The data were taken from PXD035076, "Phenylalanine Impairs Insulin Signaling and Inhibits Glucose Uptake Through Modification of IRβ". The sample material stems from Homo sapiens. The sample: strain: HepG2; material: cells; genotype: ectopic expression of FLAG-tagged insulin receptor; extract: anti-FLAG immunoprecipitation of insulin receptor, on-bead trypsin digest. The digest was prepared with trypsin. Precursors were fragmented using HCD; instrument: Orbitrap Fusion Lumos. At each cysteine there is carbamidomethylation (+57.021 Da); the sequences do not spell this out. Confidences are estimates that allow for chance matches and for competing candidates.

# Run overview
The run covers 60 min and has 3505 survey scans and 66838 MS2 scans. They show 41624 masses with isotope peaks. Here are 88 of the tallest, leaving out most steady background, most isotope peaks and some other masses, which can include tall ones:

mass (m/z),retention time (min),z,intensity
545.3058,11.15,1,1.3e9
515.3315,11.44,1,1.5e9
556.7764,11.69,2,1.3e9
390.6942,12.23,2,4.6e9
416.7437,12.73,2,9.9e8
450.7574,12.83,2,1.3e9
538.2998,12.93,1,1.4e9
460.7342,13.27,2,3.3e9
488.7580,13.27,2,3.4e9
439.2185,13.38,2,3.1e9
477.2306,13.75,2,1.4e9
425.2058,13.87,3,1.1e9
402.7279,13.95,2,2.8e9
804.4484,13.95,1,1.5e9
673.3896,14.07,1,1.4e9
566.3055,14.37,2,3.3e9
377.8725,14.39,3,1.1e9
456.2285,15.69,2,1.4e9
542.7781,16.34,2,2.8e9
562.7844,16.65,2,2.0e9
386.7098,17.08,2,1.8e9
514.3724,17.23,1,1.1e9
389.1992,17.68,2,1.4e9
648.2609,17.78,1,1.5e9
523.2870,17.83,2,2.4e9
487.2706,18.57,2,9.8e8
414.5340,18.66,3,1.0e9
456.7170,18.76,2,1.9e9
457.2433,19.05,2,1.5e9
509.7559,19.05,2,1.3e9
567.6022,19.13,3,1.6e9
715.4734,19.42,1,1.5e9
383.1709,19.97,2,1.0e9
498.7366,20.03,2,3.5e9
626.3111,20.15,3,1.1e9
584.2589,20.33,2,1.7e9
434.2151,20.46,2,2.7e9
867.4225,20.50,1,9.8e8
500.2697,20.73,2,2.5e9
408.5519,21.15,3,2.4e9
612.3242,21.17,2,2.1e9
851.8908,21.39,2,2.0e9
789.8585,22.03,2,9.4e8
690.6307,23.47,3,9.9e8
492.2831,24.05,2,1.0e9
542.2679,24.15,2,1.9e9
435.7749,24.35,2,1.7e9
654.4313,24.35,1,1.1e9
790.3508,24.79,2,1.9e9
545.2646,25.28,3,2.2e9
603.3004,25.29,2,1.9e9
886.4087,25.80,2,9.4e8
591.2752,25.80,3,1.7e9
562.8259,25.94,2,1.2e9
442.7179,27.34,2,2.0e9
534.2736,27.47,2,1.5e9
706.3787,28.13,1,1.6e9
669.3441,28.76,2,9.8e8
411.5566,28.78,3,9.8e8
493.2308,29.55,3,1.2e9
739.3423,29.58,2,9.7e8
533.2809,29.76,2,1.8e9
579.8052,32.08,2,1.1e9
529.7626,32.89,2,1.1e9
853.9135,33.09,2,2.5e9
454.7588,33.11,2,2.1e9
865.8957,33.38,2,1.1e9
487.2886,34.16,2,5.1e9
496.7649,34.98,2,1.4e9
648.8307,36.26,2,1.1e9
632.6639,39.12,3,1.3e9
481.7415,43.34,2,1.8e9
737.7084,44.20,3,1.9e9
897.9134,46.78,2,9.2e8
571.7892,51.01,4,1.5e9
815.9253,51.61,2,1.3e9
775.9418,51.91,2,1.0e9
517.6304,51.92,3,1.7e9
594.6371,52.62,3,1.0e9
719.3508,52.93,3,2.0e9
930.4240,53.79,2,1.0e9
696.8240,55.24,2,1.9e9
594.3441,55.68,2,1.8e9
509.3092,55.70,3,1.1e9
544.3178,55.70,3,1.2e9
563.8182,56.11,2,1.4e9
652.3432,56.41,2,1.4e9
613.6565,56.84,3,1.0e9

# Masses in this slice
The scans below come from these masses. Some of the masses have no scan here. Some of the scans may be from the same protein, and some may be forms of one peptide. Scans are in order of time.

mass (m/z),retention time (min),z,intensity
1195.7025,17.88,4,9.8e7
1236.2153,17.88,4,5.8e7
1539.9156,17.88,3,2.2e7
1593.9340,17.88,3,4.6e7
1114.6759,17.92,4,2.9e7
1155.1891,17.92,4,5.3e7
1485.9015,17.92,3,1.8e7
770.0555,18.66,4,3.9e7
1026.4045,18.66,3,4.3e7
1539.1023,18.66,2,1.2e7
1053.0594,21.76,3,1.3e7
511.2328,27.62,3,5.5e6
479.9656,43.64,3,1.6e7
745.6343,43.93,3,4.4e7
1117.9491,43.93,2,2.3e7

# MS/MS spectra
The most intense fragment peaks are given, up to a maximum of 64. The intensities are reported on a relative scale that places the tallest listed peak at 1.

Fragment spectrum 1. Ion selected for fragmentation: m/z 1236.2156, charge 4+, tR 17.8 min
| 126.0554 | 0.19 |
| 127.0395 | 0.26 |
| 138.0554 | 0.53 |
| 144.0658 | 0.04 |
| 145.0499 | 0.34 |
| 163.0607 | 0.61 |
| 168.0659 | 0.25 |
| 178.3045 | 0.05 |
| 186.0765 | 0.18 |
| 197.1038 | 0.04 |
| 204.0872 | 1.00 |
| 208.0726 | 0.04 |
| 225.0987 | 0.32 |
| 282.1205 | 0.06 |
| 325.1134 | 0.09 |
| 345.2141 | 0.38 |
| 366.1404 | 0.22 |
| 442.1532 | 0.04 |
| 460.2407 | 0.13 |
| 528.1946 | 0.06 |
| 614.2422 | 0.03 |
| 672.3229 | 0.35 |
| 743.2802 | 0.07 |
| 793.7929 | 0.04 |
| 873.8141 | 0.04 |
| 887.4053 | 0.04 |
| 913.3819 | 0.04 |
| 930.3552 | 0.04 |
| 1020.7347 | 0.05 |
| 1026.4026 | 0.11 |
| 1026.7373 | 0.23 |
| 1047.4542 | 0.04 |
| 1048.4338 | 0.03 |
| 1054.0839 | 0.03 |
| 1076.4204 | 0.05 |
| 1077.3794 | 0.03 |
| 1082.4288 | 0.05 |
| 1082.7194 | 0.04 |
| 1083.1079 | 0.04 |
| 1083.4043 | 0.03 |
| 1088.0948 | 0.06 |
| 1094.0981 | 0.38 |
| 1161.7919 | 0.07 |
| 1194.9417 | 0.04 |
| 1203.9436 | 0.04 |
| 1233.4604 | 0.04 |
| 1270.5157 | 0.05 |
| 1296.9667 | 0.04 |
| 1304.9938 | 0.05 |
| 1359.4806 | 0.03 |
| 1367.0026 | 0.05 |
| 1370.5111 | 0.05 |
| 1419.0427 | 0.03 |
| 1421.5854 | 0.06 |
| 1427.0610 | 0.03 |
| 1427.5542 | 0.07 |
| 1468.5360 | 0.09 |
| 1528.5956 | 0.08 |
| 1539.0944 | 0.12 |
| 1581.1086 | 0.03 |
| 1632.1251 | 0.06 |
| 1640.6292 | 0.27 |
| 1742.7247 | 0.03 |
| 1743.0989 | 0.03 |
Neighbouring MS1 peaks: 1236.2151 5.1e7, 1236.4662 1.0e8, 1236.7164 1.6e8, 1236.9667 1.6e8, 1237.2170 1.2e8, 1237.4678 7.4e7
Possible sequences: {"SHGCTAEGLCCHSECLGN(+1864.63)CSQPDDPTK": "90%"}
Assignments:
| 126.0554 | 0.19 | [?]
| 127.0395 | 0.26 | [?]
| 138.0554 | 0.53 | [HexNAc fragment]
| 144.0658 | 0.04 | [HexNAc fragment]
| 145.0499 | 0.34 | [?]
| 163.0607 | 0.61 | [?]
| 168.0659 | 0.25 | [HexNAc-2H2O]
| 178.3045 | 0.05 | [?]
| 186.0765 | 0.18 | [HexNAc-H2O]
| 197.1038 | 0.04 | [a2]
| 204.0872 | 1.00 | [HexNAc]
| 208.0726 | 0.04 | [?]
| 225.0987 | 0.32 | [b2]
| 282.1205 | 0.06 | [b3]
| 325.1134 | 0.09 | [?]
| 345.2141 | 0.38 | [y3]
| 366.1404 | 0.22 | [HexHexNAc]
| 442.1532 | 0.04 | [b4]
| 460.2407 | 0.13 | [y4]
| 528.1946 | 0.06 | [Hex2HexNAc]
| 614.2422 | 0.03 | [b6]
| 672.3229 | 0.35 | [y6]
| 743.2802 | 0.07 | [b7]
| 793.7929 | 0.04 | [b14++]
| 873.8141 | 0.04 | [b15++]
| 887.4053 | 0.04 | [y8]
| 913.3819 | 0.04 | [b9]
| 930.3552 | 0.04 | [b16++]
| 1020.7347 | 0.05 | [?]
| 1026.4026 | 0.11 | [Y0+++]
| 1026.7373 | 0.23 | [Y0+++ M+1]
| 1047.4542 | 0.04 | [y9]
| 1048.4338 | 0.03 | [?]
| 1054.0839 | 0.03 | [?]
| 1076.4204 | 0.05 | [?]
| 1077.3794 | 0.03 | [?]
| 1082.4288 | 0.05 | [?]
| 1082.7194 | 0.04 | [?]
| 1083.1079 | 0.04 | [?]
| 1083.4043 | 0.03 | [?]
| 1088.0948 | 0.06 | [?]
| 1094.0981 | 0.38 | [Y1+++]
| 1161.7919 | 0.07 | [Y2+++]
| 1194.9417 | 0.04 | [b21-NH3++]
| 1203.9436 | 0.04 | [?]
| 1233.4604 | 0.04 | [b11]
| 1270.5157 | 0.05 | [?]
| 1296.9667 | 0.04 | [?]
| 1304.9938 | 0.05 | [?]
| 1359.4806 | 0.03 | [?]
| 1367.0026 | 0.05 | [b24++]
| 1370.5111 | 0.05 | [b12]
| 1419.0427 | 0.03 | [?]
| 1421.5854 | 0.06 | [?]
| 1427.0610 | 0.03 | [y25++]
| 1427.5542 | 0.07 | [y25++ M+1]
| 1468.5360 | 0.09 | [?]
| 1528.5956 | 0.08 | [?]
| 1539.0944 | 0.12 | [Y0++]
| 1581.1086 | 0.03 | [?]
| 1632.1251 | 0.06 | [?]
| 1640.6292 | 0.27 | [Y1++]
| 1742.7247 | 0.03 | [?]
| 1743.0989 | 0.03 | [?]

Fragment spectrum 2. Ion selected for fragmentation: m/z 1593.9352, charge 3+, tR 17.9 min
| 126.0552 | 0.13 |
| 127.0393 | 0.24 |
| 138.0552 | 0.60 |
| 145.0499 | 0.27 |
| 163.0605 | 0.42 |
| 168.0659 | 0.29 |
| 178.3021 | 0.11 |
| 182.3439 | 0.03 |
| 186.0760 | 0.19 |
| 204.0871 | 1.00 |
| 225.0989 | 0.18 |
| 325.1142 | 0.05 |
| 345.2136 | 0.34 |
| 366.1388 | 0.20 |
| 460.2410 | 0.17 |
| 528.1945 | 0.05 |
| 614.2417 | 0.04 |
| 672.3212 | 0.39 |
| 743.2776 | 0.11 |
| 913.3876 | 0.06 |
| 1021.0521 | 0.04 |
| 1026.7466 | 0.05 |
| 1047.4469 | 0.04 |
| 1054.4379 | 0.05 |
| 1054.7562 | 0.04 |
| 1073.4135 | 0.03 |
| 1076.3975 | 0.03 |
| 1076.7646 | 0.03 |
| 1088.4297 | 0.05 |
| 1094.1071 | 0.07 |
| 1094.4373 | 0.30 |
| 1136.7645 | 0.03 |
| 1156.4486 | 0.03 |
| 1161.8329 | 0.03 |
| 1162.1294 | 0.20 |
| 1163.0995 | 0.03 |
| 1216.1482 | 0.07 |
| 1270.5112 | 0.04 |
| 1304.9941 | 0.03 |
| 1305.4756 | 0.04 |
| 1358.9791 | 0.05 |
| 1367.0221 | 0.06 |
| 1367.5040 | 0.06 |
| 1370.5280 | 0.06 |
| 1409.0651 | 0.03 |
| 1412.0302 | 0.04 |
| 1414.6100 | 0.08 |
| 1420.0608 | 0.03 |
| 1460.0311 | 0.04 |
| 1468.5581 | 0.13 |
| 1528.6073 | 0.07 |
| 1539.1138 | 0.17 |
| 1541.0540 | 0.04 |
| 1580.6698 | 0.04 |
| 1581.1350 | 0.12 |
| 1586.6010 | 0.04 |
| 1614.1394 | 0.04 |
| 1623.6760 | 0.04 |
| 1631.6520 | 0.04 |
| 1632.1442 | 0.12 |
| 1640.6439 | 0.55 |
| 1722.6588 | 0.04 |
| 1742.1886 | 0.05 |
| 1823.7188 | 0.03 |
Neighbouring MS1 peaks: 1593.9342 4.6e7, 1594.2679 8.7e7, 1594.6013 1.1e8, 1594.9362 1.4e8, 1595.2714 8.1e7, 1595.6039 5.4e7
Possible sequences: {"SHGCTAEGLCCHSECLGN(+1702.58)CSQPDDPTK": "90%"}
Assignments:
| 126.0552 | 0.13 | [?]
| 127.0393 | 0.24 | [?]
| 138.0552 | 0.60 | [HexNAc fragment]
| 145.0499 | 0.27 | [?]
| 163.0605 | 0.42 | [?]
| 168.0659 | 0.29 | [HexNAc-2H2O]
| 178.3021 | 0.11 | [?]
| 182.3439 | 0.03 | [?]
| 186.0760 | 0.19 | [HexNAc-H2O]
| 204.0871 | 1.00 | [HexNAc]
| 225.0989 | 0.18 | [b2]
| 325.1142 | 0.05 | [?]
| 345.2136 | 0.34 | [y3]
| 366.1388 | 0.20 | [HexHexNAc]
| 460.2410 | 0.17 | [y4]
| 528.1945 | 0.05 | [Hex2HexNAc]
| 614.2417 | 0.04 | [b6]
| 672.3212 | 0.39 | [y6]
| 743.2776 | 0.11 | [b7]
| 913.3876 | 0.06 | [b9]
| 1021.0521 | 0.04 | [?]
| 1026.7466 | 0.05 | [?]
| 1047.4469 | 0.04 | [y9]
| 1054.4379 | 0.05 | [?]
| 1054.7562 | 0.04 | [?]
| 1073.4135 | 0.03 | [b10]
| 1076.3975 | 0.03 | [?]
| 1076.7646 | 0.03 | [?]
| 1088.4297 | 0.05 | [?]
| 1094.1071 | 0.07 | [Y1+++]
| 1094.4373 | 0.30 | [?]
| 1136.7645 | 0.03 | [?]
| 1156.4486 | 0.03 | [?]
| 1161.8329 | 0.03 | [?]
| 1162.1294 | 0.20 | [?]
| 1163.0995 | 0.03 | [?]
| 1216.1482 | 0.07 | [?]
| 1270.5112 | 0.04 | [?]
| 1304.9941 | 0.03 | [?]
| 1305.4756 | 0.04 | [?]
| 1358.9791 | 0.05 | [?]
| 1367.0221 | 0.06 | [b24++]
| 1367.5040 | 0.06 | [?]
| 1370.5280 | 0.06 | [b12]
| 1409.0651 | 0.03 | [?]
| 1412.0302 | 0.04 | [?]
| 1414.6100 | 0.08 | [?]
| 1420.0608 | 0.03 | [?]
| 1460.0311 | 0.04 | [?]
| 1468.5581 | 0.13 | [?]
| 1528.6073 | 0.07 | [?]
| 1539.1138 | 0.17 | [Y0++]
| 1541.0540 | 0.04 | [?]
| 1580.6698 | 0.04 | [?]
| 1581.1350 | 0.12 | [?]
| 1586.6010 | 0.04 | [b14]
| 1614.1394 | 0.04 | [?]
| 1623.6760 | 0.04 | [?]
| 1631.6520 | 0.04 | [?]
| 1632.1442 | 0.12 | [?]
| 1640.6439 | 0.55 | [Y1++]
| 1722.6588 | 0.04 | [?]
| 1742.1886 | 0.05 | [Y2++]
| 1823.7188 | 0.03 | [?]

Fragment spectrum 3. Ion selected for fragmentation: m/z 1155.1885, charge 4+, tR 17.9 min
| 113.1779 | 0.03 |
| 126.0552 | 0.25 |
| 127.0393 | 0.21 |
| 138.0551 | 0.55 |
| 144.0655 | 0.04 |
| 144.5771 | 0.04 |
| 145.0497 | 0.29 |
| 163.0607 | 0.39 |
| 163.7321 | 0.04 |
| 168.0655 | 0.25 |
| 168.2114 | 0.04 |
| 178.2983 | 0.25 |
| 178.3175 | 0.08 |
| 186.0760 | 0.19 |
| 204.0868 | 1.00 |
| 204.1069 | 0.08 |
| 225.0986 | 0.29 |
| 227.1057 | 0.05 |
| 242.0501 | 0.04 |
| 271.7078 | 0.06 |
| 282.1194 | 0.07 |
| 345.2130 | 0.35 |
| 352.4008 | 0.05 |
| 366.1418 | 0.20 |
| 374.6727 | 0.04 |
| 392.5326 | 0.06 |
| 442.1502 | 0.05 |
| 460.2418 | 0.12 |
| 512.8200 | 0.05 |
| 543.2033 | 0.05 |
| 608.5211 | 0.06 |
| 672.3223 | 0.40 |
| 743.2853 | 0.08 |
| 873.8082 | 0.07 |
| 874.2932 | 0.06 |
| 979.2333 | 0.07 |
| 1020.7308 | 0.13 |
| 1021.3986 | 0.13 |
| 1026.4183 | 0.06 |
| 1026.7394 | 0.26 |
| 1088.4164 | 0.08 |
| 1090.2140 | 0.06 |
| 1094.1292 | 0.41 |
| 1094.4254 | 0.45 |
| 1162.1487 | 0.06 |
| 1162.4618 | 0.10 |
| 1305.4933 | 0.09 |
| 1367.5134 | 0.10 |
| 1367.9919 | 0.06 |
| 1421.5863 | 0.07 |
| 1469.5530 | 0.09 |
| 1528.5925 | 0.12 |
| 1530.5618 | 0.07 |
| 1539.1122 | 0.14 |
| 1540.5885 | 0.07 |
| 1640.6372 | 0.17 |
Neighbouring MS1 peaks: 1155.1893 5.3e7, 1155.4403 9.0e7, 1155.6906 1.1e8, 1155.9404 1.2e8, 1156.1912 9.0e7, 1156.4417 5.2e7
Possible sequences: {"SHGCTAEGLCCHSECLGN(+1540.53)CSQPDDPTK": "90%"}
Assignments:
| 113.1779 | 0.03 | [?]
| 126.0552 | 0.25 | [?]
| 127.0393 | 0.21 | [?]
| 138.0551 | 0.55 | [HexNAc fragment]
| 144.0655 | 0.04 | [HexNAc fragment]
| 144.5771 | 0.04 | [?]
| 145.0497 | 0.29 | [?]
| 163.0607 | 0.39 | [?]
| 163.7321 | 0.04 | [?]
| 168.0655 | 0.25 | [HexNAc-2H2O]
| 168.2114 | 0.04 | [?]
| 178.2983 | 0.25 | [?]
| 178.3175 | 0.08 | [?]
| 186.0760 | 0.19 | [HexNAc-H2O]
| 204.0868 | 1.00 | [HexNAc]
| 204.1069 | 0.08 | [?]
| 225.0986 | 0.29 | [b2]
| 227.1057 | 0.05 | [?]
| 242.0501 | 0.04 | [?]
| 271.7078 | 0.06 | [?]
| 282.1194 | 0.07 | [b3]
| 345.2130 | 0.35 | [y3]
| 352.4008 | 0.05 | [?]
| 366.1418 | 0.20 | [HexHexNAc]
| 374.6727 | 0.04 | [?]
| 392.5326 | 0.06 | [?]
| 442.1502 | 0.05 | [b4]
| 460.2418 | 0.12 | [y4]
| 512.8200 | 0.05 | [?]
| 543.2033 | 0.05 | [b5]
| 608.5211 | 0.06 | [?]
| 672.3223 | 0.40 | [y6]
| 743.2853 | 0.08 | [b7]
| 873.8082 | 0.07 | [b15++]
| 874.2932 | 0.06 | [?]
| 979.2333 | 0.07 | [?]
| 1020.7308 | 0.13 | [?]
| 1021.3986 | 0.13 | [?]
| 1026.4183 | 0.06 | [?]
| 1026.7394 | 0.26 | [?]
| 1088.4164 | 0.08 | [?]
| 1090.2140 | 0.06 | [?]
| 1094.1292 | 0.41 | [?]
| 1094.4254 | 0.45 | [?]
| 1162.1487 | 0.06 | [?]
| 1162.4618 | 0.10 | [?]
| 1305.4933 | 0.09 | [?]
| 1367.5134 | 0.10 | [?]
| 1367.9919 | 0.06 | [?]
| 1421.5863 | 0.07 | [?]
| 1469.5530 | 0.09 | [?]
| 1528.5925 | 0.12 | [?]
| 1530.5618 | 0.07 | [?]
| 1539.1122 | 0.14 | [Y0++]
| 1540.5885 | 0.07 | [?]
| 1640.6372 | 0.17 | [Y1++]

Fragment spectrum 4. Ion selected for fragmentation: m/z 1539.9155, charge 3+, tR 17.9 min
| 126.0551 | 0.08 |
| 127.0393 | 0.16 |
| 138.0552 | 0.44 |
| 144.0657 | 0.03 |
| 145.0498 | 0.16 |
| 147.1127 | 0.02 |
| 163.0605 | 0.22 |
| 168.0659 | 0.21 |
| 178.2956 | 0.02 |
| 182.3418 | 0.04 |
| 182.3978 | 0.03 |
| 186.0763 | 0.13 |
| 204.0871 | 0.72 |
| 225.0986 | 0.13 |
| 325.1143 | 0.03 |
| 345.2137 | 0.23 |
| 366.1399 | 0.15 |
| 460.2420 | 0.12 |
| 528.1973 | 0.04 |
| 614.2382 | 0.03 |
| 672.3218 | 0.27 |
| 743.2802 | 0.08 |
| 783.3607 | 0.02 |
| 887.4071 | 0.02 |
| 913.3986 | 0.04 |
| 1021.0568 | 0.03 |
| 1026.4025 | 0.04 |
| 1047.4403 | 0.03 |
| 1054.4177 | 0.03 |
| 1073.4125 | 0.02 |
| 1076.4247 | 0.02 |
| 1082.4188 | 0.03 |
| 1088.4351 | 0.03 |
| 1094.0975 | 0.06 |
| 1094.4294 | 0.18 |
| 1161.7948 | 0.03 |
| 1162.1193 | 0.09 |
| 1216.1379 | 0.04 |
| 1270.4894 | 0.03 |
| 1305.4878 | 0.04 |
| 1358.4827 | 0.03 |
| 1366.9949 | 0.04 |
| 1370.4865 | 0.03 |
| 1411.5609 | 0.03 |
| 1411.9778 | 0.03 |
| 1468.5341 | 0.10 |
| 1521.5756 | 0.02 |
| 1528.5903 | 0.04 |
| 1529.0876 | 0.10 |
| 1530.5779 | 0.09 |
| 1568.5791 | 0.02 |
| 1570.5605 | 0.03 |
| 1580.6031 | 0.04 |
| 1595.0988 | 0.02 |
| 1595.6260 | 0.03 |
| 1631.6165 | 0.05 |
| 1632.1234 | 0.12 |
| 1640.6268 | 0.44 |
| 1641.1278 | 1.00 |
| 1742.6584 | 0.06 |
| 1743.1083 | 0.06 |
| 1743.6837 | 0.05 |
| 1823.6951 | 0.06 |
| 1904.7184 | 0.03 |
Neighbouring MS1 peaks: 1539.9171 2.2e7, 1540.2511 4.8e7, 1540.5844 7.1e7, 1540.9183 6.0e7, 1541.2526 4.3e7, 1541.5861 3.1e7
Possible sequences: {"SHGCTAEGLCCHSECLGN(+1540.53)CSQPDDPTK": "90%"}
Assignments:
| 126.0551 | 0.08 | [?]
| 127.0393 | 0.16 | [?]
| 138.0552 | 0.44 | [HexNAc fragment]
| 144.0657 | 0.03 | [HexNAc fragment]
| 145.0498 | 0.16 | [?]
| 147.1127 | 0.02 | [y1]
| 163.0605 | 0.22 | [?]
| 168.0659 | 0.21 | [HexNAc-2H2O]
| 178.2956 | 0.02 | [?]
| 182.3418 | 0.04 | [?]
| 182.3978 | 0.03 | [?]
| 186.0763 | 0.13 | [HexNAc-H2O]
| 204.0871 | 0.72 | [HexNAc]
| 225.0986 | 0.13 | [b2]
| 325.1143 | 0.03 | [?]
| 345.2137 | 0.23 | [y3]
| 366.1399 | 0.15 | [HexHexNAc]
| 460.2420 | 0.12 | [y4]
| 528.1973 | 0.04 | [Hex2HexNAc]
| 614.2382 | 0.03 | [b6]
| 672.3218 | 0.27 | [y6]
| 743.2802 | 0.08 | [b7]
| 783.3607 | 0.02 | [y7-NH3]
| 887.4071 | 0.02 | [y8]
| 913.3986 | 0.04 | [b9]
| 1021.0568 | 0.03 | [?]
| 1026.4025 | 0.04 | [Y0+++]
| 1047.4403 | 0.03 | [y9]
| 1054.4177 | 0.03 | [?]
| 1073.4125 | 0.02 | [b10]
| 1076.4247 | 0.02 | [?]
| 1082.4188 | 0.03 | [?]
| 1088.4351 | 0.03 | [?]
| 1094.0975 | 0.06 | [Y1+++]
| 1094.4294 | 0.18 | [Y1+++ M+1]
| 1161.7948 | 0.03 | [Y2+++]
| 1162.1193 | 0.09 | [Y2+++ M+1]
| 1216.1379 | 0.04 | [?]
| 1270.4894 | 0.03 | [?]
| 1305.4878 | 0.04 | [?]
| 1358.4827 | 0.03 | [b24-NH3++]
| 1366.9949 | 0.04 | [b24++]
| 1370.4865 | 0.03 | [b12]
| 1411.5609 | 0.03 | [?]
| 1411.9778 | 0.03 | [?]
| 1468.5341 | 0.10 | [?]
| 1521.5756 | 0.02 | [?]
| 1528.5903 | 0.04 | [?]
| 1529.0876 | 0.10 | [?]
| 1530.5779 | 0.09 | [?]
| 1568.5791 | 0.02 | [b14-H2O]
| 1570.5605 | 0.03 | [?]
| 1580.6031 | 0.04 | [?]
| 1595.0988 | 0.02 | [?]
| 1595.6260 | 0.03 | [?]
| 1631.6165 | 0.05 | [?]
| 1632.1234 | 0.12 | [?]
| 1640.6268 | 0.44 | [Y1++]
| 1641.1278 | 1.00 | [Y1++ M+1]
| 1742.6584 | 0.06 | [?]
| 1743.1083 | 0.06 | [?]
| 1743.6837 | 0.05 | [?]
| 1823.6951 | 0.06 | [?]
| 1904.7184 | 0.03 | [?]

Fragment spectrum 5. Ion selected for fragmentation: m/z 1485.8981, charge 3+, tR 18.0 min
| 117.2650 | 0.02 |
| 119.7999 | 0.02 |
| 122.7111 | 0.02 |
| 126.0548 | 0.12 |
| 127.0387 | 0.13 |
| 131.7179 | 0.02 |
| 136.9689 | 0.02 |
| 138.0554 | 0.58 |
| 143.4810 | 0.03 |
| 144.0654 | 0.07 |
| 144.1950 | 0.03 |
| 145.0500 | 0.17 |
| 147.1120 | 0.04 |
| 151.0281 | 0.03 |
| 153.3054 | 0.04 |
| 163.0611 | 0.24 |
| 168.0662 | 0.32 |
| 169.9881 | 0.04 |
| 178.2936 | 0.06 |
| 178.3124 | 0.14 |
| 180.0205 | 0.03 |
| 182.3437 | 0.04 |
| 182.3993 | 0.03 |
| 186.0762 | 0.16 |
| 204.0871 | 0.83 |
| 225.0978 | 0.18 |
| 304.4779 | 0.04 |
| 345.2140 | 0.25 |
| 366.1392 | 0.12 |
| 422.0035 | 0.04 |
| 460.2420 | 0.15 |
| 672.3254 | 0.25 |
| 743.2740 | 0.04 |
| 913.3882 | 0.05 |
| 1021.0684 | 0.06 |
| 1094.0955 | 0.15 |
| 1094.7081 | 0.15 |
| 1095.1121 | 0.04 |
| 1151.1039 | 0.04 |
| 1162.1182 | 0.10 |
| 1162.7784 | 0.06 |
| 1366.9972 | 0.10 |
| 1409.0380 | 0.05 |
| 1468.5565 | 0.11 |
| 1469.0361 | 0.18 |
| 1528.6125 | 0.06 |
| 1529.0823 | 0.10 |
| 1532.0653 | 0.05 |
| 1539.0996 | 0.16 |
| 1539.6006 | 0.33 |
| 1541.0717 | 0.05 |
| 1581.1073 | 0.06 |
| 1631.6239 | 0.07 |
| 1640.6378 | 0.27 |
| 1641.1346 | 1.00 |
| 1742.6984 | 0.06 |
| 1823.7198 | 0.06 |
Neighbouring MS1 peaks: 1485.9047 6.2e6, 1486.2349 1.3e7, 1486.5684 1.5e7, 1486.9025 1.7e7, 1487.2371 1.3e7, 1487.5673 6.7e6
Possible sequences: {"SHGCTAEGLCCHSECLGN(+1378.48)CSQPDDPTK": "90%"}
Assignments:
| 117.2650 | 0.02 | [?]
| 119.7999 | 0.02 | [?]
| 122.7111 | 0.02 | [?]
| 126.0548 | 0.12 | [?]
| 127.0387 | 0.13 | [?]
| 131.7179 | 0.02 | [?]
| 136.9689 | 0.02 | [?]
| 138.0554 | 0.58 | [HexNAc fragment]
| 143.4810 | 0.03 | [?]
| 144.0654 | 0.07 | [HexNAc fragment]
| 144.1950 | 0.03 | [?]
| 145.0500 | 0.17 | [?]
| 147.1120 | 0.04 | [y1]
| 151.0281 | 0.03 | [?]
| 153.3054 | 0.04 | [?]
| 163.0611 | 0.24 | [?]
| 168.0662 | 0.32 | [HexNAc-2H2O]
| 169.9881 | 0.04 | [?]
| 178.2936 | 0.06 | [?]
| 178.3124 | 0.14 | [?]
| 180.0205 | 0.03 | [?]
| 182.3437 | 0.04 | [?]
| 182.3993 | 0.03 | [?]
| 186.0762 | 0.16 | [HexNAc-H2O]
| 204.0871 | 0.83 | [HexNAc]
| 225.0978 | 0.18 | [b2]
| 304.4779 | 0.04 | [?]
| 345.2140 | 0.25 | [y3]
| 366.1392 | 0.12 | [HexHexNAc]
| 422.0035 | 0.04 | [?]
| 460.2420 | 0.15 | [y4]
| 672.3254 | 0.25 | [y6]
| 743.2740 | 0.04 | [b7]
| 913.3882 | 0.05 | [b9]
| 1021.0684 | 0.06 | [?]
| 1094.0955 | 0.15 | [Y1+++]
| 1094.7081 | 0.15 | [?]
| 1095.1121 | 0.04 | [?]
| 1151.1039 | 0.04 | [?]
| 1162.1182 | 0.10 | [?]
| 1162.7784 | 0.06 | [?]
| 1366.9972 | 0.10 | [b24++]
| 1409.0380 | 0.05 | [?]
| 1468.5565 | 0.11 | [?]
| 1469.0361 | 0.18 | [?]
| 1528.6125 | 0.06 | [?]
| 1529.0823 | 0.10 | [?]
| 1532.0653 | 0.05 | [?]
| 1539.0996 | 0.16 | [Y0++]
| 1539.6006 | 0.33 | [Y0++ M+1]
| 1541.0717 | 0.05 | [?]
| 1581.1073 | 0.06 | [?]
| 1631.6239 | 0.07 | [?]
| 1640.6378 | 0.27 | [Y1++]
| 1641.1346 | 1.00 | [Y1++ M+1]
| 1742.6984 | 0.06 | [?]
| 1823.7198 | 0.06 | [?]

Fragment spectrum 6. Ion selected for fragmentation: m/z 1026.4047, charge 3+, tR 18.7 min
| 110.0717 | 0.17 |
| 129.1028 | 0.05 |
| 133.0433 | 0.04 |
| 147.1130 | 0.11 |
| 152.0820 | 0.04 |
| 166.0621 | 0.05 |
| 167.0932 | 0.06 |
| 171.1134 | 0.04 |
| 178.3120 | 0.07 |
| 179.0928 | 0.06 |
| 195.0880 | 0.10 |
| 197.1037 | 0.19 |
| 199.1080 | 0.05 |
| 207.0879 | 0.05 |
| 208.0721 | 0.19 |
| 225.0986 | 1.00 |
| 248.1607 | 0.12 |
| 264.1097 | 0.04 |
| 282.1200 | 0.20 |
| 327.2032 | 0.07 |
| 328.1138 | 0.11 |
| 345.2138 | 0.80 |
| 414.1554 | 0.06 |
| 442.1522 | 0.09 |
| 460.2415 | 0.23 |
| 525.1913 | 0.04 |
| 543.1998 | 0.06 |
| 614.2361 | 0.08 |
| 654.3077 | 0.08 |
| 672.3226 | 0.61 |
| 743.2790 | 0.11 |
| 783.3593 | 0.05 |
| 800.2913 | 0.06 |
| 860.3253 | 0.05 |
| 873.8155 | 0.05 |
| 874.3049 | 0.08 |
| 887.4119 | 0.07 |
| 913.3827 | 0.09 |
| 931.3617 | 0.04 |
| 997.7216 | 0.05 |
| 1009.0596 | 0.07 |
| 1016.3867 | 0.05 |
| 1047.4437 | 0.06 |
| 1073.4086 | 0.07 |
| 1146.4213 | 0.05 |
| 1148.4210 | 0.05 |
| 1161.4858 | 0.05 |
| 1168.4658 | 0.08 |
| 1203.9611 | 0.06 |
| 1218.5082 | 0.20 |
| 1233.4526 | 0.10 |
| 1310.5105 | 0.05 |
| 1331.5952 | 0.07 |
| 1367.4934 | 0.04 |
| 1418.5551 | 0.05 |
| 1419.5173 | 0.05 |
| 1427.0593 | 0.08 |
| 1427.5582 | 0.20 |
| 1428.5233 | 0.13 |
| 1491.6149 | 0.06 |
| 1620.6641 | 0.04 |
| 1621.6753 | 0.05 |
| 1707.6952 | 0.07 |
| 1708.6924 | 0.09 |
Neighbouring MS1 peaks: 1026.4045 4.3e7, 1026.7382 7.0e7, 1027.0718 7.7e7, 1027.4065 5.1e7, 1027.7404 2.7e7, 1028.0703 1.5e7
Possible sequences: {"SHGCTAEGLCCHSECLGNCSQPDDPTK": "99%"}
Assignments:
| 110.0717 | 0.17 | [Imm-H]
| 129.1028 | 0.05 | [y1-H2O]
| 133.0433 | 0.04 | [Imm-C(cam)]
| 147.1130 | 0.11 | [y1]
| 152.0820 | 0.04 | [?]
| 166.0621 | 0.05 | [?]
| 167.0932 | 0.06 | [internal HG-CO]
| 171.1134 | 0.04 | [internal GL]
| 178.3120 | 0.07 | [?]
| 179.0928 | 0.06 | [?]
| 195.0880 | 0.10 | [internal HG]
| 197.1037 | 0.19 | [a2]
| 199.1080 | 0.05 | [internal PT]
| 207.0879 | 0.05 | [b2-H2O]
| 208.0721 | 0.19 | [?]
| 225.0986 | 1.00 | [b2]
| 248.1607 | 0.12 | [y2]
| 264.1097 | 0.04 | [b3-H2O]
| 282.1200 | 0.20 | [b3]
| 327.2032 | 0.07 | [y3-H2O]
| 328.1138 | 0.11 | [internal PDD]
| 345.2138 | 0.80 | [y3]
| 414.1554 | 0.06 | [a4]
| 442.1522 | 0.09 | [b4]
| 460.2415 | 0.23 | [y4]
| 525.1913 | 0.04 | [b5-H2O]
| 543.1998 | 0.06 | [b5]
| 614.2361 | 0.08 | [b6]
| 654.3077 | 0.08 | [y6-H2O]
| 672.3226 | 0.61 | [y6]
| 743.2790 | 0.11 | [b7]
| 783.3593 | 0.05 | [y7-NH3]
| 800.2913 | 0.06 | [?]
| 860.3253 | 0.05 | [?]
| 873.8155 | 0.05 | [b15++]
| 874.3049 | 0.08 | [?]
| 887.4119 | 0.07 | [y8]
| 913.3827 | 0.09 | [b9]
| 931.3617 | 0.04 | [?]
| 997.7216 | 0.05 | [?]
| 1009.0596 | 0.07 | [?]
| 1016.3867 | 0.05 | [?]
| 1047.4437 | 0.06 | [y9]
| 1073.4086 | 0.07 | [b10]
| 1146.4213 | 0.05 | [?]
| 1148.4210 | 0.05 | [?]
| 1161.4858 | 0.05 | [y10]
| 1168.4658 | 0.08 | [?]
| 1203.9611 | 0.06 | [?]
| 1218.5082 | 0.20 | [y11]
| 1233.4526 | 0.10 | [b11]
| 1310.5105 | 0.05 | [?]
| 1331.5952 | 0.07 | [y12]
| 1367.4934 | 0.04 | [?]
| 1418.5551 | 0.05 | [y25-NH3++]
| 1419.5173 | 0.05 | [?]
| 1427.0593 | 0.08 | [y25++]
| 1427.5582 | 0.20 | [y25++ M+1]
| 1428.5233 | 0.13 | [?]
| 1491.6149 | 0.06 | [y13]
| 1620.6641 | 0.04 | [y14]
| 1621.6753 | 0.05 | [y14 M+1]
| 1707.6952 | 0.07 | [y15]
| 1708.6924 | 0.09 | [y15 M+1]

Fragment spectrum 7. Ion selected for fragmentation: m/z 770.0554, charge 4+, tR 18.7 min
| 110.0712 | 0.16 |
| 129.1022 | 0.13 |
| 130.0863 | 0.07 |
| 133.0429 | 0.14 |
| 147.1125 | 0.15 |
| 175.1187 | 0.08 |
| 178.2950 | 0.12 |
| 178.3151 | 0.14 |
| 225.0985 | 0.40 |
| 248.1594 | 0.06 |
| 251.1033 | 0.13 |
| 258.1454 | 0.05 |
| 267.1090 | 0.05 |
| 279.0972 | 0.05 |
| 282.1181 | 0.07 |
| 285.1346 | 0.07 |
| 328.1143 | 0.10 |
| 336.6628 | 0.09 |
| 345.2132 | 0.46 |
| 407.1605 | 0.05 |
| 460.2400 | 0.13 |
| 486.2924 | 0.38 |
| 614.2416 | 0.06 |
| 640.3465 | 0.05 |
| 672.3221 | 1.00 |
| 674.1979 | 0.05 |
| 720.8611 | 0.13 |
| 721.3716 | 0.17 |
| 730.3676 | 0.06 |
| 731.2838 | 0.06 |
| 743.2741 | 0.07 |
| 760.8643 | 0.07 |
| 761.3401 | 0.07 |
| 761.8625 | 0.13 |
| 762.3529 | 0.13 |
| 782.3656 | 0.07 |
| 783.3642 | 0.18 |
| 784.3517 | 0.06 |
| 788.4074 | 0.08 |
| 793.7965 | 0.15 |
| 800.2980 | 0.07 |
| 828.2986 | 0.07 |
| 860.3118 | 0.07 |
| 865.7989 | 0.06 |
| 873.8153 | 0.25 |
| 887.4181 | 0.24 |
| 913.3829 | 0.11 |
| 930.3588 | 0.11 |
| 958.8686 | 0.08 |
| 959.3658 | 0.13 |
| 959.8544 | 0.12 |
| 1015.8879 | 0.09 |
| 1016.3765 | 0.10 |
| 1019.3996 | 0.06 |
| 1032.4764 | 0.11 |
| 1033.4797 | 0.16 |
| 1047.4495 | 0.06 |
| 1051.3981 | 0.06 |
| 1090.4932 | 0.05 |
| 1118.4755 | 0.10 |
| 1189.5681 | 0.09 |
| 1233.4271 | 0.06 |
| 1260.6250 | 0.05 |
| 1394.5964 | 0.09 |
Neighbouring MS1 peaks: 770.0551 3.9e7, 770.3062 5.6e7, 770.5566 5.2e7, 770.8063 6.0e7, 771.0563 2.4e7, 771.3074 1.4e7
The same neutral mass as scan 6, in a different charge state and at about the same time. The peaks in common include scan 6's b15++, y1, y2, y3, y4, y6, y8 and y9.
Possible sequences: {"SHGCTAEGLCCHSECLGNCSQPDDPTK": "99%"}
Assignments:
| 110.0712 | 0.16 | [Imm-H]
| 129.1022 | 0.13 | [y1-H2O]
| 130.0863 | 0.07 | [y1-NH3]
| 133.0429 | 0.14 | [Imm-C(cam)]
| 147.1125 | 0.15 | [y1]
| 175.1187 | 0.08 | [?]
| 178.2950 | 0.12 | [?]
| 178.3151 | 0.14 | [?]
| 225.0985 | 0.40 | [b2]
| 248.1594 | 0.06 | [y2]
| 251.1033 | 0.13 | [?]
| 258.1454 | 0.05 | [?]
| 267.1090 | 0.05 | [?]
| 279.0972 | 0.05 | [?]
| 282.1181 | 0.07 | [b3]
| 285.1346 | 0.07 | [?]
| 328.1143 | 0.10 | [internal PDD]
| 336.6628 | 0.09 | [y6++]
| 345.2132 | 0.46 | [y3]
| 407.1605 | 0.05 | [?]
| 460.2400 | 0.13 | [y4]
| 486.2924 | 0.38 | [?]
| 614.2416 | 0.06 | [b6]
| 640.3465 | 0.05 | [?]
| 672.3221 | 1.00 | [y6]
| 674.1979 | 0.05 | [?]
| 720.8611 | 0.13 | [?]
| 721.3716 | 0.17 | [?]
| 730.3676 | 0.06 | [?]
| 731.2838 | 0.06 | [?]
| 743.2741 | 0.07 | [b7]
| 760.8643 | 0.07 | [?]
| 761.3401 | 0.07 | [?]
| 761.8625 | 0.13 | [?]
| 762.3529 | 0.13 | [?]
| 782.3656 | 0.07 | [y7-H2O]
| 783.3642 | 0.18 | [y7-NH3]
| 784.3517 | 0.06 | [?]
| 788.4074 | 0.08 | [?]
| 793.7965 | 0.15 | [b14++]
| 800.2980 | 0.07 | [b8]
| 828.2986 | 0.07 | [?]
| 860.3118 | 0.07 | [?]
| 865.7989 | 0.06 | [?]
| 873.8153 | 0.25 | [b15++]
| 887.4181 | 0.24 | [y8]
| 913.3829 | 0.11 | [b9]
| 930.3588 | 0.11 | [b16++]
| 958.8686 | 0.08 | [b17++]
| 959.3658 | 0.13 | [b17++ M+1]
| 959.8544 | 0.12 | [?]
| 1015.8879 | 0.09 | [b18++]
| 1016.3765 | 0.10 | [?]
| 1019.3996 | 0.06 | [?]
| 1032.4764 | 0.11 | [?]
| 1033.4797 | 0.16 | [?]
| 1047.4495 | 0.06 | [y9]
| 1051.3981 | 0.06 | [?]
| 1090.4932 | 0.05 | [?]
| 1118.4755 | 0.10 | [?]
| 1189.5681 | 0.09 | [?]
| 1233.4271 | 0.06 | [b11]
| 1260.6250 | 0.05 | [?]
| 1394.5964 | 0.09 | [?]

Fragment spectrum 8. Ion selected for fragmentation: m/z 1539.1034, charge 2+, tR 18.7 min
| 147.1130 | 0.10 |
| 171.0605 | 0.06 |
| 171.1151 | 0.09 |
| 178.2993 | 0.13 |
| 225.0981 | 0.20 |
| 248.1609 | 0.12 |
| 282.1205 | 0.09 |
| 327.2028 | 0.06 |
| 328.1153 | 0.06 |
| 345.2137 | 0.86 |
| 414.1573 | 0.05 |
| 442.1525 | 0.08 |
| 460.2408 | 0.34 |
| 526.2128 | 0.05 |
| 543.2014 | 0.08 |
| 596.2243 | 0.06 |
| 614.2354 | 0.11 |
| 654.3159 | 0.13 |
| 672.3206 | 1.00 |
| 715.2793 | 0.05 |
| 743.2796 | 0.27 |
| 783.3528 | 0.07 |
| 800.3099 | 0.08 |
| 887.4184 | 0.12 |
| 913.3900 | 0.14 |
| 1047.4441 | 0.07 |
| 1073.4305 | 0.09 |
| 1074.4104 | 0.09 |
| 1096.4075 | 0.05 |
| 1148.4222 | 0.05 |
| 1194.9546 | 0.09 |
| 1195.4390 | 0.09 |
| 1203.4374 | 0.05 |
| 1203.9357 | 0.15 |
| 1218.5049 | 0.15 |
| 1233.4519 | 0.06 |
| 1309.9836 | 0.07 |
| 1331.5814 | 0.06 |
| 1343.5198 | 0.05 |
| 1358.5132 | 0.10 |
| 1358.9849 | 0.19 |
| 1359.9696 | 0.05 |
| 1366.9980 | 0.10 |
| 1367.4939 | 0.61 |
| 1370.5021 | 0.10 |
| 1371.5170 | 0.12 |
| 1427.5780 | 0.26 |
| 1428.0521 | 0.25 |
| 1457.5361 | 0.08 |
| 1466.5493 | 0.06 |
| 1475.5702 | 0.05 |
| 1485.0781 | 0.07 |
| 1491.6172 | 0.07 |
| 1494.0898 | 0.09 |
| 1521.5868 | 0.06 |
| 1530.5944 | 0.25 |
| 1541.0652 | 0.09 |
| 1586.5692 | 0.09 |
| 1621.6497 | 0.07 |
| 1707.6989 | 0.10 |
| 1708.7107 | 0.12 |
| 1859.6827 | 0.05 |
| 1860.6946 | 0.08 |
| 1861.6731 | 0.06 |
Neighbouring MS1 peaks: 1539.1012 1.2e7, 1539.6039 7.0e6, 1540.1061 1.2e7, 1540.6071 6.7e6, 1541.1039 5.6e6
The same neutral mass as scan 6, in a different charge state and at about the same time. Shared peaks include scan 6's y4, y6, y8, y9, y11, y12, y13 and y15.
Possible sequences: {"SHGCTAEGLCCHSECLGNCSQPDDPTK": "99%"}
Assignments:
| 147.1130 | 0.10 | [y1]
| 171.0605 | 0.06 | [?]
| 171.1151 | 0.09 | [?]
| 178.2993 | 0.13 | [?]
| 225.0981 | 0.20 | [b2]
| 248.1609 | 0.12 | [y2]
| 282.1205 | 0.09 | [b3]
| 327.2028 | 0.06 | [y3-H2O]
| 328.1153 | 0.06 | [internal PDD]
| 345.2137 | 0.86 | [y3]
| 414.1573 | 0.05 | [a4]
| 442.1525 | 0.08 | [b4]
| 460.2408 | 0.34 | [y4]
| 526.2128 | 0.05 | [internal PDDPT]
| 543.2014 | 0.08 | [b5]
| 596.2243 | 0.06 | [b6-H2O]
| 614.2354 | 0.11 | [b6]
| 654.3159 | 0.13 | [y6-H2O]
| 672.3206 | 1.00 | [y6]
| 715.2793 | 0.05 | [a7]
| 743.2796 | 0.27 | [b7]
| 783.3528 | 0.07 | [y7-NH3]
| 800.3099 | 0.08 | [b8]
| 887.4184 | 0.12 | [y8]
| 913.3900 | 0.14 | [b9]
| 1047.4441 | 0.07 | [y9]
| 1073.4305 | 0.09 | [?]
| 1074.4104 | 0.09 | [y18-NH3++]
| 1096.4075 | 0.05 | [?]
| 1148.4222 | 0.05 | [?]
| 1194.9546 | 0.09 | [?]
| 1195.4390 | 0.09 | [?]
| 1203.4374 | 0.05 | [b21++]
| 1203.9357 | 0.15 | [?]
| 1218.5049 | 0.15 | [y11]
| 1233.4519 | 0.06 | [b11]
| 1309.9836 | 0.07 | [?]
| 1331.5814 | 0.06 | [y12]
| 1343.5198 | 0.05 | [?]
| 1358.5132 | 0.10 | [?]
| 1358.9849 | 0.19 | [?]
| 1359.9696 | 0.05 | [?]
| 1366.9980 | 0.10 | [b24++]
| 1367.4939 | 0.61 | [?]
| 1370.5021 | 0.10 | [b12]
| 1371.5170 | 0.12 | [b12 M+1]
| 1427.5780 | 0.26 | [?]
| 1428.0521 | 0.25 | [?]
| 1457.5361 | 0.08 | [b13]
| 1466.5493 | 0.06 | [?]
| 1475.5702 | 0.05 | [?]
| 1485.0781 | 0.07 | [?]
| 1491.6172 | 0.07 | [y13]
| 1494.0898 | 0.09 | [?]
| 1521.5868 | 0.06 | [?]
| 1530.5944 | 0.25 | [precursor-NH3++]
| 1541.0652 | 0.09 | [?]
| 1586.5692 | 0.09 | [b14]
| 1621.6497 | 0.07 | [?]
| 1707.6989 | 0.10 | [y15]
| 1708.7107 | 0.12 | [y15 M+1]
| 1859.6827 | 0.05 | [b16]
| 1860.6946 | 0.08 | [b16 M+1]
| 1861.6731 | 0.06 | [?]

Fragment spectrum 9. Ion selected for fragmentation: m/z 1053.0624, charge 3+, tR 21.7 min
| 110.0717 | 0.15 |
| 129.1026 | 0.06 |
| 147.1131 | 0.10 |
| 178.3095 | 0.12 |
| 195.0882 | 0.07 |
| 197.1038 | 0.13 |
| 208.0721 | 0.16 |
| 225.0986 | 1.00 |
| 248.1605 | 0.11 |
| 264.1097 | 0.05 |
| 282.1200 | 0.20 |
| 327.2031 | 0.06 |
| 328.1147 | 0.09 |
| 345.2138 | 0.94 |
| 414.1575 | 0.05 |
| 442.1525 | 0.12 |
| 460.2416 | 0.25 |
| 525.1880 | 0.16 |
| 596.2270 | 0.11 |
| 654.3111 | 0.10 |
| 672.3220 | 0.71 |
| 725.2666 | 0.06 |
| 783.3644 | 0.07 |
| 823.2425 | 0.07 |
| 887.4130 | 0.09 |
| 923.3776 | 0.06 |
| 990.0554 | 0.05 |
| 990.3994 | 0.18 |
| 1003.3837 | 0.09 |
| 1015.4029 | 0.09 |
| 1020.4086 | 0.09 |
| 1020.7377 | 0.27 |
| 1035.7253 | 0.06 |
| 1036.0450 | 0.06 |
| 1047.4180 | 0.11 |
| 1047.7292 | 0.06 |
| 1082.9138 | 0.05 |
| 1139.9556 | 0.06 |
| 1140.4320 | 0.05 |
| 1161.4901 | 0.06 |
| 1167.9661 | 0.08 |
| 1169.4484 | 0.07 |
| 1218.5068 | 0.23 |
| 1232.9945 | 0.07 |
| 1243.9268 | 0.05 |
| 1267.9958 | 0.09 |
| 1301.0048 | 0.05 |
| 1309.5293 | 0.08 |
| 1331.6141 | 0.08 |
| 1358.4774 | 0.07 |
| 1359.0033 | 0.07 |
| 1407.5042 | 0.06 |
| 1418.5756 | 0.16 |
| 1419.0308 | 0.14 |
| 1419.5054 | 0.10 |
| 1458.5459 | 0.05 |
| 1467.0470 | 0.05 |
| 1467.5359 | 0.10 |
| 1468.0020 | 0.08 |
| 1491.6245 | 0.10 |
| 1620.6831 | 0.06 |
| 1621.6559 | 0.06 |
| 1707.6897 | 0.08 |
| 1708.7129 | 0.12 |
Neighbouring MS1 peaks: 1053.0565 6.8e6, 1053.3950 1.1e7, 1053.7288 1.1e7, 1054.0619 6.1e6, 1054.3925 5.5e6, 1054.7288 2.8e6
Against scan 7, this peptide measures about 79.97 Da heavier. Shared peaks include that scan's b2, b3, y1, y2, y3, y4, y6 and y8. Shifted by that mass: that scan's b7 to 823.24.
Possible sequences: {"SHGCT(+79.97)AEGLCCHSECLGNCSQPDDPTK": "98%"}
Assignments:
| 110.0717 | 0.15 | [Imm-H]
| 129.1026 | 0.06 | [y1-H2O]
| 147.1131 | 0.10 | [y1]
| 178.3095 | 0.12 | [?]
| 195.0882 | 0.07 | [internal HG]
| 197.1038 | 0.13 | [a2]
| 208.0721 | 0.16 | [?]
| 225.0986 | 1.00 | [b2]
| 248.1605 | 0.11 | [y2]
| 264.1097 | 0.05 | [b3-H2O]
| 282.1200 | 0.20 | [b3]
| 327.2031 | 0.06 | [y3-H2O]
| 328.1147 | 0.09 | [internal PDD]
| 345.2138 | 0.94 | [y3]
| 414.1575 | 0.05 | [a4]
| 442.1525 | 0.12 | [b4]
| 460.2416 | 0.25 | [y4]
| 525.1880 | 0.16 | [b5-H3PO4]
| 596.2270 | 0.11 | [b6-H3PO4]
| 654.3111 | 0.10 | [y6-H2O]
| 672.3220 | 0.71 | [y6]
| 725.2666 | 0.06 | [b7-H3PO4]
| 783.3644 | 0.07 | [?]
| 823.2425 | 0.07 | [b7]
| 887.4130 | 0.09 | [y8]
| 923.3776 | 0.06 | [?]
| 990.0554 | 0.05 | [?]
| 990.3994 | 0.18 | [?]
| 1003.3837 | 0.09 | [?]
| 1015.4029 | 0.09 | [?]
| 1020.4086 | 0.09 | [precursor-H3PO4+++]
| 1020.7377 | 0.27 | [precursor-H3PO4+++ M+1]
| 1035.7253 | 0.06 | [?]
| 1036.0450 | 0.06 | [?]
| 1047.4180 | 0.11 | [?]
| 1047.7292 | 0.06 | [?]
| 1082.9138 | 0.05 | [y18++]
| 1139.9556 | 0.06 | [?]
| 1140.4320 | 0.05 | [?]
| 1161.4901 | 0.06 | [y10]
| 1167.9661 | 0.08 | [y20++]
| 1169.4484 | 0.07 | [?]
| 1218.5068 | 0.23 | [y11]
| 1232.9945 | 0.07 | [?]
| 1243.9268 | 0.05 | [?]
| 1267.9958 | 0.09 | [y22++]
| 1301.0048 | 0.05 | [?]
| 1309.5293 | 0.08 | [y23-H3PO4++]
| 1331.6141 | 0.08 | [?]
| 1358.4774 | 0.07 | [?]
| 1359.0033 | 0.07 | [?]
| 1407.5042 | 0.06 | [?]
| 1418.5756 | 0.16 | [?]
| 1419.0308 | 0.14 | [?]
| 1419.5054 | 0.10 | [?]
| 1458.5459 | 0.05 | [?]
| 1467.0470 | 0.05 | [y25++]
| 1467.5359 | 0.10 | [?]
| 1468.0020 | 0.08 | [?]
| 1491.6245 | 0.10 | [y13]
| 1620.6831 | 0.06 | [?]
| 1621.6559 | 0.06 | [?]
| 1707.6897 | 0.08 | [y15]
| 1708.7129 | 0.12 | [?]

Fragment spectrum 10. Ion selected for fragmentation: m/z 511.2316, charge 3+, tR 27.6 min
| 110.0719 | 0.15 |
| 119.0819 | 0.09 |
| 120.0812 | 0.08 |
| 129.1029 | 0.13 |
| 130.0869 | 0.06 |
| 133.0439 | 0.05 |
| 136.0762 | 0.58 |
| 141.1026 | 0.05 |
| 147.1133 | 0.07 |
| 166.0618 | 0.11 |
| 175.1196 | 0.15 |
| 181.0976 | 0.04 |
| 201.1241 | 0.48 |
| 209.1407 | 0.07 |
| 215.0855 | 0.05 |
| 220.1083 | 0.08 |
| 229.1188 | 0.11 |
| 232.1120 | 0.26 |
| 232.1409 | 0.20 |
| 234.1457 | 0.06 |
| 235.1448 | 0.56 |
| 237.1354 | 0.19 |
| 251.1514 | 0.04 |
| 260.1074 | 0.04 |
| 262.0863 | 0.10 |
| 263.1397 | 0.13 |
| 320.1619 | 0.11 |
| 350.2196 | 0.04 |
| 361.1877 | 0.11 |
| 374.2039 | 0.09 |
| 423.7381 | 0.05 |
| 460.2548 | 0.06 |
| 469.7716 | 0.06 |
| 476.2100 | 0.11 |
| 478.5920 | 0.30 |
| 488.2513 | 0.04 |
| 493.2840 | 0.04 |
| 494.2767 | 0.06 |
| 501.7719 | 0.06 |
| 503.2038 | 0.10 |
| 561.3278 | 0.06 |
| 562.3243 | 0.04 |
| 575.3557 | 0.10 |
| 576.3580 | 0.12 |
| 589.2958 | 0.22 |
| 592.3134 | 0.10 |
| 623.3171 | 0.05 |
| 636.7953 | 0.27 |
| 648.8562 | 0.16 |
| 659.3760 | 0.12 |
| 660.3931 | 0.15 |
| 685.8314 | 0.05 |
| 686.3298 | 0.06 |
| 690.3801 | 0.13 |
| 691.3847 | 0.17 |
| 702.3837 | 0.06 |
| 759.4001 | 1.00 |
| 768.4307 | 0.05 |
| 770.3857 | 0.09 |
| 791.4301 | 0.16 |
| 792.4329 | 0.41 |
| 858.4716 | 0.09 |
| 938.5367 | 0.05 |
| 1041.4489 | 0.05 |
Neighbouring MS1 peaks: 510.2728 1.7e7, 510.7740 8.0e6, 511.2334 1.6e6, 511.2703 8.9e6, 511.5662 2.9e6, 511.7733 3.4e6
Possible sequences: {"CVACRN(+0.98)FYLDGR": "90%"}
Assignments:
| 110.0719 | 0.15 | [?]
| 119.0819 | 0.09 | [?]
| 120.0812 | 0.08 | [Imm-F]
| 129.1029 | 0.13 | [?]
| 130.0869 | 0.06 | [?]
| 133.0439 | 0.05 | [a1]
| 136.0762 | 0.58 | [Imm-Y]
| 141.1026 | 0.05 | [?]
| 147.1133 | 0.07 | [?]
| 166.0618 | 0.11 | [?]
| 175.1196 | 0.15 | [y1]
| 181.0976 | 0.04 | [?]
| 201.1241 | 0.48 | [?]
| 209.1407 | 0.07 | [?]
| 215.0855 | 0.05 | [?]
| 220.1083 | 0.08 | [?]
| 229.1188 | 0.11 | [?]
| 232.1120 | 0.26 | [a2]
| 232.1409 | 0.20 | [y2]
| 234.1457 | 0.06 | [?]
| 235.1448 | 0.56 | [?]
| 237.1354 | 0.19 | [?]
| 251.1514 | 0.04 | [?]
| 260.1074 | 0.04 | [b2]
| 262.0863 | 0.10 | [?]
| 263.1397 | 0.13 | [?]
| 320.1619 | 0.11 | [?]
| 350.2196 | 0.04 | [?]
| 361.1877 | 0.11 | [?]
| 374.2039 | 0.09 | [?]
| 423.7381 | 0.05 | [?]
| 460.2548 | 0.06 | [y4]
| 469.7716 | 0.06 | [?]
| 476.2100 | 0.11 | [?]
| 478.5920 | 0.30 | [?]
| 488.2513 | 0.04 | [?]
| 493.2840 | 0.04 | [?]
| 494.2767 | 0.06 | [?]
| 501.7719 | 0.06 | [?]
| 503.2038 | 0.10 | [internal ACRN(+0.98)]
| 561.3278 | 0.06 | [?]
| 562.3243 | 0.04 | [?]
| 575.3557 | 0.10 | [?]
| 576.3580 | 0.12 | [?]
| 589.2958 | 0.22 | [?]
| 592.3134 | 0.10 | [?]
| 623.3171 | 0.05 | [y5]
| 636.7953 | 0.27 | [y10++]
| 648.8562 | 0.16 | [?]
| 659.3760 | 0.12 | [?]
| 660.3931 | 0.15 | [?]
| 685.8314 | 0.05 | [?]
| 686.3298 | 0.06 | [y11++]
| 690.3801 | 0.13 | [?]
| 691.3847 | 0.17 | [?]
| 702.3837 | 0.06 | [?]
| 759.4001 | 1.00 | [?]
| 768.4307 | 0.05 | [?]
| 770.3857 | 0.09 | [y6]
| 791.4301 | 0.16 | [?]
| 792.4329 | 0.41 | [?]
| 858.4716 | 0.09 | [?]
| 938.5367 | 0.05 | [?]
| 1041.4489 | 0.05 | [?]

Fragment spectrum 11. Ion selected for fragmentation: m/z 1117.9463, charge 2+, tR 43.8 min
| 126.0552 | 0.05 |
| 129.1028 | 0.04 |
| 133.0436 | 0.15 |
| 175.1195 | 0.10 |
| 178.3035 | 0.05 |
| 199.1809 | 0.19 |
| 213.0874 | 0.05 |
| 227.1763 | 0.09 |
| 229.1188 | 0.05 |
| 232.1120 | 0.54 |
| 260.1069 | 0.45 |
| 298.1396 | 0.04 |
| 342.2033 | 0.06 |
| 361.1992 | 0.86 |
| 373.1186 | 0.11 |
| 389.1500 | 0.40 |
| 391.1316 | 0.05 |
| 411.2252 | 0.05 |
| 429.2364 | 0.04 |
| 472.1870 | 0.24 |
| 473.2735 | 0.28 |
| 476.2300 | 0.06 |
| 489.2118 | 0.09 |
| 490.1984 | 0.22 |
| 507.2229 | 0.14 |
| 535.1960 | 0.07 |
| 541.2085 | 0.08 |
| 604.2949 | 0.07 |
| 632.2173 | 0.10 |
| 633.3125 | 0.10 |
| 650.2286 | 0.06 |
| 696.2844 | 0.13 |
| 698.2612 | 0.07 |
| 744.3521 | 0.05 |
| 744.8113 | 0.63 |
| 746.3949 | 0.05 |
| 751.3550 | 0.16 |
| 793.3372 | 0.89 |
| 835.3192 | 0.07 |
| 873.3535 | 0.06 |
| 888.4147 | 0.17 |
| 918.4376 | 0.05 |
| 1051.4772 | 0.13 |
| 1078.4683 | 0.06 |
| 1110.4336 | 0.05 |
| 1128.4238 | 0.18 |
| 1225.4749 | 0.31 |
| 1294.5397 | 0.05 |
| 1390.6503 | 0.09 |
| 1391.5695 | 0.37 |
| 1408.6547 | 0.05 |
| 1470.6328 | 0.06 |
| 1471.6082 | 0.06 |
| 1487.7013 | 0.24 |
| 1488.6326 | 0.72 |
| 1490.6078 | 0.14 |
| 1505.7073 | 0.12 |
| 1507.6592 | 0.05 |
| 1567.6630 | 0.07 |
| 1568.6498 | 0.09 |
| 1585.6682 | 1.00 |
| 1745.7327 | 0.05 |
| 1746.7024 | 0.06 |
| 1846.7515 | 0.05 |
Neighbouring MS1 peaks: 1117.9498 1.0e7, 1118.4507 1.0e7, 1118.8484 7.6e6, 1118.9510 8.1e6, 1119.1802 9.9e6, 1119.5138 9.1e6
Possible sequences: {"CVETCPPPY(+79.97)YHFQDWR": "98%"}
Assignments:
| 126.0552 | 0.05 | [?]
| 129.1028 | 0.04 | [?]
| 133.0436 | 0.15 | [a1]
| 175.1195 | 0.10 | [y1]
| 178.3035 | 0.05 | [?]
| 199.1809 | 0.19 | [?]
| 213.0874 | 0.05 | [?]
| 227.1763 | 0.09 | [?]
| 229.1188 | 0.05 | [internal VE]
| 232.1120 | 0.54 | [a2]
| 260.1069 | 0.45 | [b2]
| 298.1396 | 0.04 | [?]
| 342.2033 | 0.06 | [?]
| 361.1992 | 0.86 | [y2]
| 373.1186 | 0.11 | [internal ETC-H2O]
| 389.1500 | 0.40 | [b3]
| 391.1316 | 0.05 | [internal ETC]
| 411.2252 | 0.05 | [?]
| 429.2364 | 0.04 | [?]
| 472.1870 | 0.24 | [b4-H2O]
| 473.2735 | 0.28 | [?]
| 476.2300 | 0.06 | [y3]
| 489.2118 | 0.09 | [?]
| 490.1984 | 0.22 | [b4]
| 507.2229 | 0.14 | [?]
| 535.1960 | 0.07 | [internal PPPY(+79.97)]
| 541.2085 | 0.08 | [?]
| 604.2949 | 0.07 | [?]
| 632.2173 | 0.10 | [b5-H2O]
| 633.3125 | 0.10 | [?]
| 650.2286 | 0.06 | [b5]
| 696.2844 | 0.13 | [y9++]
| 698.2612 | 0.07 | [internal PPPY(+79.97)Y]
| 744.3521 | 0.05 | [?]
| 744.8113 | 0.63 | [y10++]
| 746.3949 | 0.05 | [?]
| 751.3550 | 0.16 | [y5]
| 793.3372 | 0.89 | [y11++]
| 835.3192 | 0.07 | [internal PPPY(+79.97)YH]
| 873.3535 | 0.06 | [y12++]
| 888.4147 | 0.17 | [y6]
| 918.4376 | 0.05 | [?]
| 1051.4772 | 0.13 | [y7]
| 1078.4683 | 0.06 | [?]
| 1110.4336 | 0.05 | [?]
| 1128.4238 | 0.18 | [?]
| 1225.4749 | 0.31 | [?]
| 1294.5397 | 0.05 | [?]
| 1390.6503 | 0.09 | [?]
| 1391.5695 | 0.37 | [y9]
| 1408.6547 | 0.05 | [?]
| 1470.6328 | 0.06 | [?]
| 1471.6082 | 0.06 | [?]
| 1487.7013 | 0.24 | [?]
| 1488.6326 | 0.72 | [?]
| 1490.6078 | 0.14 | [?]
| 1505.7073 | 0.12 | [?]
| 1507.6592 | 0.05 | [?]
| 1567.6630 | 0.07 | [y11-H2O]
| 1568.6498 | 0.09 | [y11-NH3]
| 1585.6682 | 1.00 | [y11]
| 1745.7327 | 0.05 | [?]
| 1746.7024 | 0.06 | [?]
| 1846.7515 | 0.05 | [y13]

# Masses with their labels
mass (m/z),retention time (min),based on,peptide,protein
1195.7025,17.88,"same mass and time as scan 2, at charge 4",SHGCTAEGLCCHSECLGN(+1702.58)CSQPDDPTK,INSR
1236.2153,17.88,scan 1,SHGCTAEGLCCHSECLGN(+1864.63)CSQPDDPTK,INSR
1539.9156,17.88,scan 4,SHGCTAEGLCCHSECLGN(+1540.53)CSQPDDPTK,INSR
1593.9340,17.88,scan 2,SHGCTAEGLCCHSECLGN(+1702.58)CSQPDDPTK,INSR
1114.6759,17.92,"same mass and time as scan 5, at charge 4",SHGCTAEGLCCHSECLGN(+1378.48)CSQPDDPTK,INSR
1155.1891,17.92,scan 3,SHGCTAEGLCCHSECLGN(+1540.53)CSQPDDPTK,INSR
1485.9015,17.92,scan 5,SHGCTAEGLCCHSECLGN(+1378.48)CSQPDDPTK,INSR
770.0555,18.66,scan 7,SHGCTAEGLCCHSECLGNCSQPDDPTK,INSR
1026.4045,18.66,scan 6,SHGCTAEGLCCHSECLGNCSQPDDPTK,INSR
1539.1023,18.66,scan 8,SHGCTAEGLCCHSECLGNCSQPDDPTK,INSR
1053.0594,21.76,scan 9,SHGCT(+79.97)AEGLCCHSECLGNCSQPDDPTK,INSR
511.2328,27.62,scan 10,CVACRN(+0.98)FYLDGR,INSR
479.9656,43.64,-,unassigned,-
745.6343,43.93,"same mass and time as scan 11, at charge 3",CVETCPPPY(+79.97)YHFQDWR,INSR
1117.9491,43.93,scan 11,CVETCPPPY(+79.97)YHFQDWR,INSR

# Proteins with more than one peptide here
- Scans 1, 2, 3, 4, 5, 6, 7, 8, 9, 10 and 11: 3 peptides of Insulin receptor (INSR, P06213). These scans cover residues 225-279 of its 1382 residues.